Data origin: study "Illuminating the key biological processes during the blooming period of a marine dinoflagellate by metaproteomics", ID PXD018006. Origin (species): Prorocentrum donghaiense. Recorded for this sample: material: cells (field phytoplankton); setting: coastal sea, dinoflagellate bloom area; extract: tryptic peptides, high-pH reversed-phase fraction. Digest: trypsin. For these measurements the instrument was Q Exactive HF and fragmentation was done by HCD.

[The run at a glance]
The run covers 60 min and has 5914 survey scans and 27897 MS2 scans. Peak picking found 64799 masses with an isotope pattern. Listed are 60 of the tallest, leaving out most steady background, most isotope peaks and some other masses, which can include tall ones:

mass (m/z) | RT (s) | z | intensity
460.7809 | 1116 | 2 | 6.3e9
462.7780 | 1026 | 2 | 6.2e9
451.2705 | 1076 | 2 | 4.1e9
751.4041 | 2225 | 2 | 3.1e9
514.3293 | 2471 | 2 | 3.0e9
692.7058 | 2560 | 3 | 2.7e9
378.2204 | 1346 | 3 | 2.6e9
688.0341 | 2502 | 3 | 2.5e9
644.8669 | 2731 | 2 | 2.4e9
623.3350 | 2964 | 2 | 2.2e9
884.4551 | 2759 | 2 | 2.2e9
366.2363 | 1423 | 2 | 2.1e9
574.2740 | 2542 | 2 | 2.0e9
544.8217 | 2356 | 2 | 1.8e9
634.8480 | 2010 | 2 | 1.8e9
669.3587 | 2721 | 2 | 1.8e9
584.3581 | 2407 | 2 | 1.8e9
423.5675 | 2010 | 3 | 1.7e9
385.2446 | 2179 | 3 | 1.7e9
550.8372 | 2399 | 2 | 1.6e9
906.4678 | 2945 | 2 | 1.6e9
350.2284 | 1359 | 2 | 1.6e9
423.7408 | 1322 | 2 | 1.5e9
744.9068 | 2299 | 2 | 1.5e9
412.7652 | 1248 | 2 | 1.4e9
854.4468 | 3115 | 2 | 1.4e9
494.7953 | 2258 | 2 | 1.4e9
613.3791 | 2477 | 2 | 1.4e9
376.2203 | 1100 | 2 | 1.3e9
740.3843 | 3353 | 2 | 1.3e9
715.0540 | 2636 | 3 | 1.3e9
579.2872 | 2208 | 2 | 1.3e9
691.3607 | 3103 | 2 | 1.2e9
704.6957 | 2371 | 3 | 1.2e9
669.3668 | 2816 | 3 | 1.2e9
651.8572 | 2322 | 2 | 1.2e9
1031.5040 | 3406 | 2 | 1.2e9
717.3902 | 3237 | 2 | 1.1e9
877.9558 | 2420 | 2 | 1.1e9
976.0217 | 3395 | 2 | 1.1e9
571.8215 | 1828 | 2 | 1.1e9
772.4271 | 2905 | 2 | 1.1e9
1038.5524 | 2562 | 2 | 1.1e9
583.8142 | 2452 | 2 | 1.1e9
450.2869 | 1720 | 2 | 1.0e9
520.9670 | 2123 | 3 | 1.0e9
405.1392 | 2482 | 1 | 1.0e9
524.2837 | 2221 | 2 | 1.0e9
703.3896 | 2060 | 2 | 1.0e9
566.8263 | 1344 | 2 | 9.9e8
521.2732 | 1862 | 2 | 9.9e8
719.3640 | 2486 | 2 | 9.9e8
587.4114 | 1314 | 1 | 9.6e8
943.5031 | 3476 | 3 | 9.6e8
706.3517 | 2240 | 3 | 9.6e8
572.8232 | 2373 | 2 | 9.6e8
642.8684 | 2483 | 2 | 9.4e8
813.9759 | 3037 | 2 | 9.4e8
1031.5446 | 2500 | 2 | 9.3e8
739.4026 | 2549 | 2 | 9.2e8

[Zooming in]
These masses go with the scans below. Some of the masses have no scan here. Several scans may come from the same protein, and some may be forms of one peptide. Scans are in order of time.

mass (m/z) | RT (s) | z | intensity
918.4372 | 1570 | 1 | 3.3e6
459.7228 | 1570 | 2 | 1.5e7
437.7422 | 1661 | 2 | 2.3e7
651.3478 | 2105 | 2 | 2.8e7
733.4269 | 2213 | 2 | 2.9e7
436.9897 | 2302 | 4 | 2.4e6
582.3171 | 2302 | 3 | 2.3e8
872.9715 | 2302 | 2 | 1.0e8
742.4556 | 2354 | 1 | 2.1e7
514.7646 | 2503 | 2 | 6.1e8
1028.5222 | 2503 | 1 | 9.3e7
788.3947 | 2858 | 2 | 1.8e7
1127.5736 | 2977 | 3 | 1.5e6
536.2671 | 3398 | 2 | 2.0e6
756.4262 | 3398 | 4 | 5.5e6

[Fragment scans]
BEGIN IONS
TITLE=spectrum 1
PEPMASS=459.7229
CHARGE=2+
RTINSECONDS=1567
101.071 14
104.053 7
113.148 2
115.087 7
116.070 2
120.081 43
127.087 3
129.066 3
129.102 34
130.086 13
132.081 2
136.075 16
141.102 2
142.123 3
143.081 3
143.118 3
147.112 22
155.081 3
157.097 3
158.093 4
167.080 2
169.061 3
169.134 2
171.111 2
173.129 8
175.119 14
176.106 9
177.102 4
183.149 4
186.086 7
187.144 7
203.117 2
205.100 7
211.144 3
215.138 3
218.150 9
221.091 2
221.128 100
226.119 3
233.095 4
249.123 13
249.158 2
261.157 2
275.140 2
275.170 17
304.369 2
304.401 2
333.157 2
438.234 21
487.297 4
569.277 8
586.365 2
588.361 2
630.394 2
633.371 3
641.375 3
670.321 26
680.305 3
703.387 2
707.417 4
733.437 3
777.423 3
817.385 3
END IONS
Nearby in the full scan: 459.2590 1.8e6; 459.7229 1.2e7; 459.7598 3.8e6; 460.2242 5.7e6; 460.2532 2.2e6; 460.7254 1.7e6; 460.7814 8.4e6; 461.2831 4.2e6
Fragment assignments: 101.071 -> GA-28 internal | 104.053 -> M immonium | 120.081 -> F immonium | 129.066 -> GA internal | 129.102 -> y1-18 | 130.086 -> y1-17 | 136.075 -> Y immonium | 147.112 -> y1 | 205.100 -> TM-28 internal | 218.150 -> y2 | 221.091 -> YG internal | 221.128 -> a2 | 233.095 -> TM internal | 249.123 -> b2 | 275.170 -> y3 | 438.234 -> y4 | 569.277 -> y5 | 670.321 -> y6 | 817.385 -> y7
Sequence: TFTMYGAK [secure]
Source protein: a variant or close relative of Kinesin-like protein (PCOR1329_LOCUS17850, A0ABN9R5T4, Prorocentrum cordatum)

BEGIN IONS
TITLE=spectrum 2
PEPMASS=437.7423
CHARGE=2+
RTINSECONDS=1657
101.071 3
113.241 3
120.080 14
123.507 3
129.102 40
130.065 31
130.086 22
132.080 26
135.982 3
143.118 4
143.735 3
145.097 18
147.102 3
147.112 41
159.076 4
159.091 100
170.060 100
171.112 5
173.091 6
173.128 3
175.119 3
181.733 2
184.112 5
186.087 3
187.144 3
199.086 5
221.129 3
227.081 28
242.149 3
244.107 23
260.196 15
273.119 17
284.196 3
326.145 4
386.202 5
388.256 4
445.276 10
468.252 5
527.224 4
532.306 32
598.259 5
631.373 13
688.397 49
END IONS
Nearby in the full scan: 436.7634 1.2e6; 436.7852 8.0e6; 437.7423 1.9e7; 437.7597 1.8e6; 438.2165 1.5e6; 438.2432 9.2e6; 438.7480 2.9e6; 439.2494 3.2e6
Fragment assignments: 129.102 -> y1-18 | 130.086 -> y1-17 | 147.112 -> y1 | 159.091 -> W immonium | 186.087 -> GGA internal | 242.149 -> GAL internal | 244.107 -> b2 | 260.196 -> y2 | 273.119 -> SGGA internal | 388.256 -> y4 | 445.276 -> y5 | 532.306 -> y6 | 631.373 -> y7 | 688.397 -> y8
Sequence: WGVSGGALK [secure]
Source protein: Uncharacterized protein (PCOR1329_LOCUS30257, A0ABN9SKD0, Prorocentrum cordatum)

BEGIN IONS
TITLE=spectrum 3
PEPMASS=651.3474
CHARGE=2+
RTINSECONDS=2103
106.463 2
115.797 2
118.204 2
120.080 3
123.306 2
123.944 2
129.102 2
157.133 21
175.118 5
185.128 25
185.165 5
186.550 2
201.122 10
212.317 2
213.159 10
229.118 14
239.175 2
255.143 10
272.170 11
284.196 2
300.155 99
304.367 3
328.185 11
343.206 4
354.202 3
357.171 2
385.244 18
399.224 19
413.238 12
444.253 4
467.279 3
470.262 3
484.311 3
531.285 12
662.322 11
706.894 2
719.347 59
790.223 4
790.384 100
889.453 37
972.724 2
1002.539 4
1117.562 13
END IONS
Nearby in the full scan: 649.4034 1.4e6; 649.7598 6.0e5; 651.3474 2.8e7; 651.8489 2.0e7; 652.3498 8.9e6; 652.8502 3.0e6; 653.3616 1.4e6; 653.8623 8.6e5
Fragment assignments: 157.133 -> a2 | 175.118 -> y1 | 185.128 -> b2 | 185.165 -> LV-28 internal | 201.122 -> DL-28 internal | 213.159 -> LV internal | 229.118 -> DL internal | 255.143 -> y2-17 | 272.170 -> y2 | 284.196 -> LVA internal | 300.155 -> b3 | 328.185 -> DLV internal | 343.206 -> y3 | 385.244 -> a4 | 399.224 -> ADLV internal | 413.238 -> b4 | 444.253 -> y4 | 531.285 -> y5 | 662.322 -> y6 | 719.347 -> y7 | 790.384 -> y8 | 889.453 -> y9 | 1002.539 -> y10 | 1117.562 -> y11
Sequence: LADLVAGMSTAPR [secure]
Source protein: Lon N-terminal domain-containing protein (PCOR1329_LOCUS26295, A0ABN9S3W6, Prorocentrum cordatum)

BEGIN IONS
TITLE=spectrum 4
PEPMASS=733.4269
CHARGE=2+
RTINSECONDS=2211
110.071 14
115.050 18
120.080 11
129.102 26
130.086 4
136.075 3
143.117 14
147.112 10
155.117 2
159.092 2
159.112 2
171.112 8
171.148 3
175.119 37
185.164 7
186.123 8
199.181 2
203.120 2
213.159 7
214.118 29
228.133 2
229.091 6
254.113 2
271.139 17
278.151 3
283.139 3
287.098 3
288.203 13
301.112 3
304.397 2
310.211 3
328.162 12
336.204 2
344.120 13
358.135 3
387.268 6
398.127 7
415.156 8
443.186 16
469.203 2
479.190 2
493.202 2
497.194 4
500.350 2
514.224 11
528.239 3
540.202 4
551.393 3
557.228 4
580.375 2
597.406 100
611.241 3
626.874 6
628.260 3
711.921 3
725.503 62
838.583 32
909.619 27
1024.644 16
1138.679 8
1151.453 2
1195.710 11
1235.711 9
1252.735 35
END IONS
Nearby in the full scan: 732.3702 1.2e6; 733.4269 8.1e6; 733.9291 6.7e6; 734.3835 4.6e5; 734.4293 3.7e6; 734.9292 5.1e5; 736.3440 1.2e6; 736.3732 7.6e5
Fragment assignments: 115.050 -> b1 | 175.119 -> y1 | 185.164 -> LV-28 internal | 186.123 -> a2 | 213.159 -> LV internal | 214.118 -> b2 | 229.091 -> GGN internal | 271.139 -> b3 | 287.098 -> GND internal | 288.203 -> y2 | 301.112 -> NDA internal | 310.211 -> PLV internal | 328.162 -> b4 | 344.120 -> GGND internal | 358.135 -> GNDA internal | 387.268 -> y3 | 500.350 -> y4 | 540.202 -> b6-17 | 557.228 -> b6 | 580.375 -> y5-17 | 597.406 -> y5 | 611.241 -> b7-17 | 626.874 -> y12(2+) | 628.260 -> b7 | 725.503 -> y6 | 838.583 -> y7 | 909.619 -> y8 | 1024.644 -> y9 | 1138.679 -> y10 | 1195.710 -> y11 | 1235.711 -> y12-17 | 1252.735 -> y12
Sequence: [+43.0058]-AVGGNDAIKPLVIR [probable]
Source protein: Succinate--CoA ligase [ADP-forming] subunit beta, mitochondrial (PCOR1329_LOCUS61974, A0ABN9VWU7, Prorocentrum cordatum)

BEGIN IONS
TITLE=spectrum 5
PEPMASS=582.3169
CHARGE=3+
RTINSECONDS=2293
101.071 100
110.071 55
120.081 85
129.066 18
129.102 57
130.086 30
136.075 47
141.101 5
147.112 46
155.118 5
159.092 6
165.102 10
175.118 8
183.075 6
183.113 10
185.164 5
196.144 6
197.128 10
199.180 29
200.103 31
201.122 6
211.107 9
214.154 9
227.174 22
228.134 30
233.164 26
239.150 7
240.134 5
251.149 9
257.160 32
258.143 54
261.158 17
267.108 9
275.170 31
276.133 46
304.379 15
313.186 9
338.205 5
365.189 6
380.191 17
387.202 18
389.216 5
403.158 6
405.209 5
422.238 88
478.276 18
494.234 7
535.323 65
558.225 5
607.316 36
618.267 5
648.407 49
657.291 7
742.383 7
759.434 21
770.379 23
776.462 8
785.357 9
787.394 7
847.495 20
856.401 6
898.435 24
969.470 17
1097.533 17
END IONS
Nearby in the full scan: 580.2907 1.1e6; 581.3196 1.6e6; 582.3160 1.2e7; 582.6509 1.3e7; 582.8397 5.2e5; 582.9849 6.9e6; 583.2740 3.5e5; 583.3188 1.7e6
Fragment assignments: 101.071 -> Q immonium | 110.071 -> H immonium | 120.081 -> F immonium | 129.102 -> y1-18 | 130.086 -> y1-17 | 136.075 -> Y immonium | 147.112 -> y1 | 199.180 -> II-28 internal | 200.103 -> QA internal | 211.107 -> b2-17 | 227.174 -> II internal | 228.134 -> b2 | 233.164 -> IF-28 internal | 251.149 -> LH internal | 257.160 -> y2-18 | 258.143 -> y2-17 | 261.158 -> IF internal | 267.108 -> HE internal | 275.170 -> y2 | 276.133 -> FQ internal | 313.186 -> AQI internal | 365.189 -> NLH internal | 380.191 -> LHE internal | 389.216 -> IFQ internal | 405.209 -> y3-17 | 422.238 -> y3 | 478.276 -> b4 | 494.234 -> NLHE internal | 535.323 -> y4 | 558.225 -> HEYQ internal | 607.316 -> b5 | 648.407 -> y5 | 742.383 -> a6 | 759.434 -> y6-17 | 770.379 -> b6 | 776.462 -> y6 | 847.495 -> y7 | 898.435 -> b7 | 969.470 -> b8 | 1097.533 -> b9
Sequence: LNLHEYQAQIIFQK [secure]
Source protein: Succinate--CoA ligase [ADP-forming] subunit beta, mitochondrial (PCOR1329_LOCUS61974, A0ABN9VWU7, Prorocentrum cordatum)

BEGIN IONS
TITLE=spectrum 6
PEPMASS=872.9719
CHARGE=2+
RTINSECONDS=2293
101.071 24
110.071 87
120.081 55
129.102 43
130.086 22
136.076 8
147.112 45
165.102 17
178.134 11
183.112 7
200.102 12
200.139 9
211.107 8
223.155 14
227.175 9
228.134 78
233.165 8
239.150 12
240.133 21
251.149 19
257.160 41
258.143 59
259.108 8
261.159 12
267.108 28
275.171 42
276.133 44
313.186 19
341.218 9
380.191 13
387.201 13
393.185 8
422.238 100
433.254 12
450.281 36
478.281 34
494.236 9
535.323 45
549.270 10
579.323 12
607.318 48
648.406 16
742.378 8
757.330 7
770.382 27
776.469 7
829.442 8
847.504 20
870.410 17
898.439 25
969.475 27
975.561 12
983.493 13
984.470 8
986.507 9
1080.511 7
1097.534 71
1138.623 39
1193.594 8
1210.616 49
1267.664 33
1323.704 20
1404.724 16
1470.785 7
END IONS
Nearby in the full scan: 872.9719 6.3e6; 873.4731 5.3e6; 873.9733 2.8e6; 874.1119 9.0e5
Same neutral mass as scan 5, at another charge and at about the same time. Shared peaks include scan 5's b9, y1, y2, y3, y4, y5, y6 and y7.
Fragment assignments: 101.071 -> Q immonium | 110.071 -> H immonium | 120.081 -> F immonium | 129.102 -> y1-18 | 130.086 -> y1-17 | 136.076 -> Y immonium | 147.112 -> y1 | 200.102 -> QA internal | 200.139 -> a2 | 211.107 -> b2-17 | 223.155 -> LH-28 internal | 227.175 -> II internal | 228.134 -> b2 | 233.165 -> IF-28 internal | 251.149 -> LH internal | 257.160 -> y2-18 | 258.143 -> y2-17 | 261.159 -> IF internal | 267.108 -> HE internal | 275.171 -> y2 | 276.133 -> FQ internal | 313.186 -> AQI internal | 341.218 -> b3 | 380.191 -> LHE internal | 422.238 -> y3 | 494.236 -> NLHE internal | 535.323 -> y4 | 549.270 -> b9(2+) | 579.323 -> a5 | 607.318 -> b5 | 648.406 -> y5 | 770.382 -> b6 | 776.469 -> y6 | 847.504 -> y7 | 898.439 -> b7 | 969.475 -> b8 | 975.561 -> y8 | 1080.511 -> b9-17 | 1097.534 -> b9 | 1138.623 -> y9 | 1193.594 -> b10-17 | 1210.616 -> b10 | 1267.664 -> y10 | 1323.704 -> b11 | 1404.724 -> y11
Sequence: LNLHEYQAQIIFQK [secure]
Source protein: Succinate--CoA ligase [ADP-forming] subunit beta, mitochondrial (PCOR1329_LOCUS61974, A0ABN9VWU7, Prorocentrum cordatum)

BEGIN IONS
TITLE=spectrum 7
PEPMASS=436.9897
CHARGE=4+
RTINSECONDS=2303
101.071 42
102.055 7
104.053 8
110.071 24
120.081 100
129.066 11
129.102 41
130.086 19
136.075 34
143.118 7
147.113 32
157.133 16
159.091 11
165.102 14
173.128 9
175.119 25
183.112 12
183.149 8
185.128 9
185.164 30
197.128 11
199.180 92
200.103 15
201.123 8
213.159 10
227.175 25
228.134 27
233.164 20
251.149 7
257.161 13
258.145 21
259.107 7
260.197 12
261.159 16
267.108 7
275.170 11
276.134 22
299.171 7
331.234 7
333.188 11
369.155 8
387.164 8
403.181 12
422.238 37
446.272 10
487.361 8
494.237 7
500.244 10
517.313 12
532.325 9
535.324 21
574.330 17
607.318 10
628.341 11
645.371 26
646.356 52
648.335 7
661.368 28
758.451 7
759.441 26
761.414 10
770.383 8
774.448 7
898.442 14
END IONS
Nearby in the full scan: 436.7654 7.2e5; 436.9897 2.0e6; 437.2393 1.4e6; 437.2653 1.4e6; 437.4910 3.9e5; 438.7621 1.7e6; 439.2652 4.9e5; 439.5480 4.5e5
The same neutral mass as scan 6, in a different charge state and at about the same time. Recurring here: that scan's b2, b5, b6, b7, y1, y2, y3 and y4.
Fragment assignments: 101.071 -> Q immonium | 102.055 -> E immonium | 110.071 -> H immonium | 120.081 -> F immonium | 129.102 -> y1-18 | 130.086 -> y1-17 | 136.075 -> Y immonium | 147.113 -> y1 | 228.134 -> b2 | 257.161 -> y2-18 | 258.145 -> y2-17 | 275.170 -> y2 | 422.238 -> y3 | 494.237 -> NLHE internal | 517.313 -> y4-18 | 535.324 -> y4 | 607.318 -> b5 | 759.441 -> y6-17 | 770.383 -> b6 | 898.442 -> b7
Sequence: LNLHEYQAQIIFQK [secure]
Source protein: Succinate--CoA ligase [ADP-forming] subunit beta, mitochondrial (PCOR1329_LOCUS61974, A0ABN9VWU7, Prorocentrum cordatum)

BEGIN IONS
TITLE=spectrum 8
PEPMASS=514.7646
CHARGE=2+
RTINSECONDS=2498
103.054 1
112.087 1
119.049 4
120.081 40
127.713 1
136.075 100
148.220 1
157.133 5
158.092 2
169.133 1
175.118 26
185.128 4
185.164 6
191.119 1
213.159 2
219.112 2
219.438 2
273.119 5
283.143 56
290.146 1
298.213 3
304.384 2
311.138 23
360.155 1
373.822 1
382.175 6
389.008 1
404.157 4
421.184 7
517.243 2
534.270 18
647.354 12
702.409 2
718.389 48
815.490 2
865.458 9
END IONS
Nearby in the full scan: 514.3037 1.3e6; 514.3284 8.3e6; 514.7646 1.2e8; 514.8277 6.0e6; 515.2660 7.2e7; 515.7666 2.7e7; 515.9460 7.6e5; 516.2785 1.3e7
Fragment assignments: 112.087 -> R-17 immonium | 120.081 -> F immonium | 136.075 -> Y immonium | 157.133 -> AI-28 internal | 158.092 -> y1-17 | 175.118 -> y1 | 185.128 -> AI internal | 191.119 -> FA-28 internal | 219.112 -> FA internal | 273.119 -> y2-17 | 283.143 -> a2 | 290.146 -> y2 | 298.213 -> AIL internal | 311.138 -> b2 | 360.155 -> LMD internal | 382.175 -> b3 | 404.157 -> y3-17 | 421.184 -> y3 | 517.243 -> y4-17 | 534.270 -> y4 | 647.354 -> y5 | 718.389 -> y6 | 865.458 -> y7
Sequence: YFAILMDR [secure]
Source protein: Succinate--CoA ligase [ADP-forming] subunit beta, mitochondrial (PCOR1329_LOCUS61974, A0ABN9VWU7, Prorocentrum cordatum)

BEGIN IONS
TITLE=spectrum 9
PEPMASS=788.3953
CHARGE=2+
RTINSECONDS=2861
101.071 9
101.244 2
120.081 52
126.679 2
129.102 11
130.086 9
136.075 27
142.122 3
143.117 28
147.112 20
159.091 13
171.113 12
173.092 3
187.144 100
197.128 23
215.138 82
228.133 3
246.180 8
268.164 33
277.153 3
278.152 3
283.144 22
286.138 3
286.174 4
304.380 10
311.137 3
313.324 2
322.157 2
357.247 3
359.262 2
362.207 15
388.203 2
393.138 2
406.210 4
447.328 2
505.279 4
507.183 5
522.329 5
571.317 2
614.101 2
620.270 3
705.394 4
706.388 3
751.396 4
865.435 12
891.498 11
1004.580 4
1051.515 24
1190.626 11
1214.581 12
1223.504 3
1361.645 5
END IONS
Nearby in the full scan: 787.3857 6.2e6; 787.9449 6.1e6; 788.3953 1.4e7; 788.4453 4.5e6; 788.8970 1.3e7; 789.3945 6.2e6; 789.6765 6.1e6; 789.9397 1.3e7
Fragment assignments: 120.081 -> F immonium | 129.102 -> y1-18 | 130.086 -> y1-17 | 136.075 -> Y immonium | 147.112 -> y1 | 159.091 -> W immonium | 187.144 -> a2 | 197.128 -> b2-18 | 215.138 -> b2 | 246.180 -> y2 | 277.153 -> YI internal | 283.144 -> FY-28 internal | 311.137 -> FY internal | 359.262 -> y3 | 362.207 -> b3 | 393.138 -> NDY internal | 507.183 -> NNDY internal | 522.329 -> y4 | 751.396 -> y6 | 865.435 -> y7 | 1051.515 -> y8 | 1214.581 -> y9 | 1361.645 -> y10
Sequence: TLFYWNNDYIVK [secure]
Source protein: Protein kinase domain-containing protein (PCOR1329_LOCUS17059, A0ABN9R574, Prorocentrum cordatum)

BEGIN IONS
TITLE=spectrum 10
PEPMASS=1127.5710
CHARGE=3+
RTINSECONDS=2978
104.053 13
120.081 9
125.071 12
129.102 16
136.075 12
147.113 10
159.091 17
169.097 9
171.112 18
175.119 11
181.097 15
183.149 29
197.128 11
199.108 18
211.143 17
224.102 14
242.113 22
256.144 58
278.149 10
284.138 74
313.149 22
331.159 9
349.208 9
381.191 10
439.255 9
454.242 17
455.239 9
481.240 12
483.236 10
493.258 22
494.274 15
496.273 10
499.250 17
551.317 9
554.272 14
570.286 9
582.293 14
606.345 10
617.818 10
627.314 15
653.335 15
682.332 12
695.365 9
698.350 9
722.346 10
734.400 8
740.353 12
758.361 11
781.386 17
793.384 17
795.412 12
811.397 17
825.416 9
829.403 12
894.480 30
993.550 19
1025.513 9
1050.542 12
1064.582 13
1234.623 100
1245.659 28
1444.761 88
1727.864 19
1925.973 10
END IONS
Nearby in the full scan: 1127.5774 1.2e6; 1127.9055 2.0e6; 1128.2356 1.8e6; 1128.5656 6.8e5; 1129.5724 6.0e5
Fragment assignments: 104.053 -> M immonium | 129.102 -> y1-18 | 147.113 -> y1 | 159.091 -> W immonium | 242.113 -> b3-18 | 313.149 -> b4-18 | 331.159 -> b4 | 349.208 -> y3 | 381.191 -> PWP internal | 439.255 -> PVIE internal | 493.258 -> y5 | 494.274 -> PWPL internal | 496.273 -> PVIEG internal | 499.250 -> PTASAA internal | 582.293 -> b7-18 | 606.345 -> y6 | 617.818 -> y12(2+) | 627.314 -> PVIEGM internal | 734.400 -> y7 | 740.353 -> b9-18 | 758.361 -> b9 | 811.397 -> b10-18 | 829.403 -> b10 | 1025.513 -> b12 | 1050.542 -> y10 | 1234.623 -> y12 | 1444.761 -> y14 | 1727.864 -> y16 | 1925.973 -> y18
Sequence: ASTAPTASAAPVIEGMPTPWPLPSSTQQLGSTTK [probable]
Source protein: ABM domain-containing protein (PCOR1329_LOCUS64568, A0ABN9W6T8, Prorocentrum cordatum)

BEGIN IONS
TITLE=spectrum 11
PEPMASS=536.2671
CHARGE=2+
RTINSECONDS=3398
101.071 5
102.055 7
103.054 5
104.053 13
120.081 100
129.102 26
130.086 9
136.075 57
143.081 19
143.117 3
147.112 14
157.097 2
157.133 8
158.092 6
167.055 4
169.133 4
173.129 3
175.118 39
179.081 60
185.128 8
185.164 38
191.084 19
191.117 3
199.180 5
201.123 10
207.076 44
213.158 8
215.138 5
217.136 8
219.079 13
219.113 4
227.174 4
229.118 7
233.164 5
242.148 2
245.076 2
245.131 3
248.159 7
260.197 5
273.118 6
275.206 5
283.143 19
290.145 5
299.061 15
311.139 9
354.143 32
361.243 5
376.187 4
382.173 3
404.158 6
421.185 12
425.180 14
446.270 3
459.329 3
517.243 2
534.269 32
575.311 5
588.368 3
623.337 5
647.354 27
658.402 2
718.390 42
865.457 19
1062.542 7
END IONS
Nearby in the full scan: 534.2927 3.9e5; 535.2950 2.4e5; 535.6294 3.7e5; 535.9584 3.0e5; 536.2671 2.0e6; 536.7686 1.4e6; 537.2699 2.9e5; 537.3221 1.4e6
Against scan 8, this peptide measures about 43.01 Da heavier. Recurring here: that scan's y1, y2, y3, y4, y5, y6 and y7. Moved by the same mass: that scan's b2 to 354.143, b3 to 425.180.
Fragment assignments: 104.053 -> M immonium | 120.081 -> F immonium | 136.075 -> Y immonium | 157.133 -> AI-28 internal | 158.092 -> y1-17 | 175.118 -> y1 | 179.081 -> a1 | 185.128 -> AI internal | 191.117 -> FA-28 internal | 199.180 -> IL-28 internal | 207.076 -> b1 | 217.136 -> LM-28 internal | 219.113 -> FA internal | 227.174 -> IL internal | 245.131 -> LM internal | 273.118 -> y2-17 | 290.145 -> y2 | 354.143 -> b2 | 404.158 -> y3-17 | 421.185 -> y3 | 425.180 -> b3 | 517.243 -> y4-17 | 534.269 -> y4 | 647.354 -> y5 | 718.390 -> y6 | 865.457 -> y7
Sequence: [+43.0058]-YFAILMDR [probable]
Source protein: Succinate--CoA ligase [ADP-forming] subunit beta, mitochondrial (PCOR1329_LOCUS61974, A0ABN9VWU7, Prorocentrum cordatum)

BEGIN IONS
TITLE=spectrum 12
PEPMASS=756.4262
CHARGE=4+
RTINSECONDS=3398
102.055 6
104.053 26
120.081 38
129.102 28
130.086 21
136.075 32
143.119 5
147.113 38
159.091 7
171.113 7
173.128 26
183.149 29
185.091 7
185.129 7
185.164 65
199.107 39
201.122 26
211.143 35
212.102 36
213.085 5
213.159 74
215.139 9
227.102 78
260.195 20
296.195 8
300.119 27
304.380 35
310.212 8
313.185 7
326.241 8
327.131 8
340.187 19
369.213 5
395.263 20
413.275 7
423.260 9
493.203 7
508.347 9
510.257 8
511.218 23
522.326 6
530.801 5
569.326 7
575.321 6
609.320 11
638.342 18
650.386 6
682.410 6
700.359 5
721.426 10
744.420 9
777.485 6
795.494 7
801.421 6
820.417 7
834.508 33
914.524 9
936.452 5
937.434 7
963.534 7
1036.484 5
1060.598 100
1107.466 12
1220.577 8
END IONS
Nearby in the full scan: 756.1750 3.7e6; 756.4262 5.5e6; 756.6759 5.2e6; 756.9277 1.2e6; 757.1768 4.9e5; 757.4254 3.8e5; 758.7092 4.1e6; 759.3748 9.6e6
Fragment assignments: none made
Sequence: no reliable match

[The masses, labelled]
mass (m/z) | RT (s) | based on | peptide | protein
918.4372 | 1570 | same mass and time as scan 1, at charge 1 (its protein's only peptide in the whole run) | TFTMYGAK | a variant or close relative of Kinesin-like protein (A0ABN9R5T4) (rests on one peptide)
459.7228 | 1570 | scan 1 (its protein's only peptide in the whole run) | TFTMYGAK | a variant or close relative of Kinesin-like protein (A0ABN9R5T4) (rests on one peptide)
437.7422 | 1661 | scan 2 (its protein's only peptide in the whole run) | WGVSGGALK | Uncharacterized protein (A0ABN9SKD0) (rests on one peptide)
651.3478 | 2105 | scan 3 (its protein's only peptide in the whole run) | LADLVAGMSTAPR | Lon N-terminal domain-containing protein (A0ABN9S3W6) (rests on one peptide)
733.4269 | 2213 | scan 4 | [+43.0058]-AVGGNDAIKPLVIR | Succinate--CoA ligase [ADP-forming] subunit beta, mitochondrial (A0ABN9VWU7)
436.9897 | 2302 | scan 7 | LNLHEYQAQIIFQK | Succinate--CoA ligase [ADP-forming] subunit beta, mitochondrial (A0ABN9VWU7)
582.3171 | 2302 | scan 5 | LNLHEYQAQIIFQK | Succinate--CoA ligase [ADP-forming] subunit beta, mitochondrial (A0ABN9VWU7)
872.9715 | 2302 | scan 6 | LNLHEYQAQIIFQK | Succinate--CoA ligase [ADP-forming] subunit beta, mitochondrial (A0ABN9VWU7)
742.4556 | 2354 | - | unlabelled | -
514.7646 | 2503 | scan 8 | YFAILMDR | Succinate--CoA ligase [ADP-forming] subunit beta, mitochondrial (A0ABN9VWU7)
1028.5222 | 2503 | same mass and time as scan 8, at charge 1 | YFAILMDR | Succinate--CoA ligase [ADP-forming] subunit beta, mitochondrial (A0ABN9VWU7)
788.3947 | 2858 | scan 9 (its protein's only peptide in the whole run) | TLFYWNNDYIVK | Protein kinase domain-containing protein (A0ABN9R574) (rests on one peptide)
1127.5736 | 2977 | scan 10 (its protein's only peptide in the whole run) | ASTAPTASAAPVIEGMPTPWPLPSSTQQLGSTTK | ABM domain-containing protein (A0ABN9W6T8) (rests on one peptide)
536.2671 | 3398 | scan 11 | [+43.0058]-YFAILMDR | Succinate--CoA ligase [ADP-forming] subunit beta, mitochondrial (A0ABN9VWU7)
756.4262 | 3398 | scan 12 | unlabelled | -

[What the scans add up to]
- Scans 4, 5, 6, 7, 8 and 11: 3 peptides of Succinate--CoA ligase [ADP-forming] subunit beta, mitochondrial (PCOR1329_LOCUS61974, A0ABN9VWU7, Prorocentrum cordatum). These scans cover residues 32-45, 147-154 and 376-389 of its 428 residues.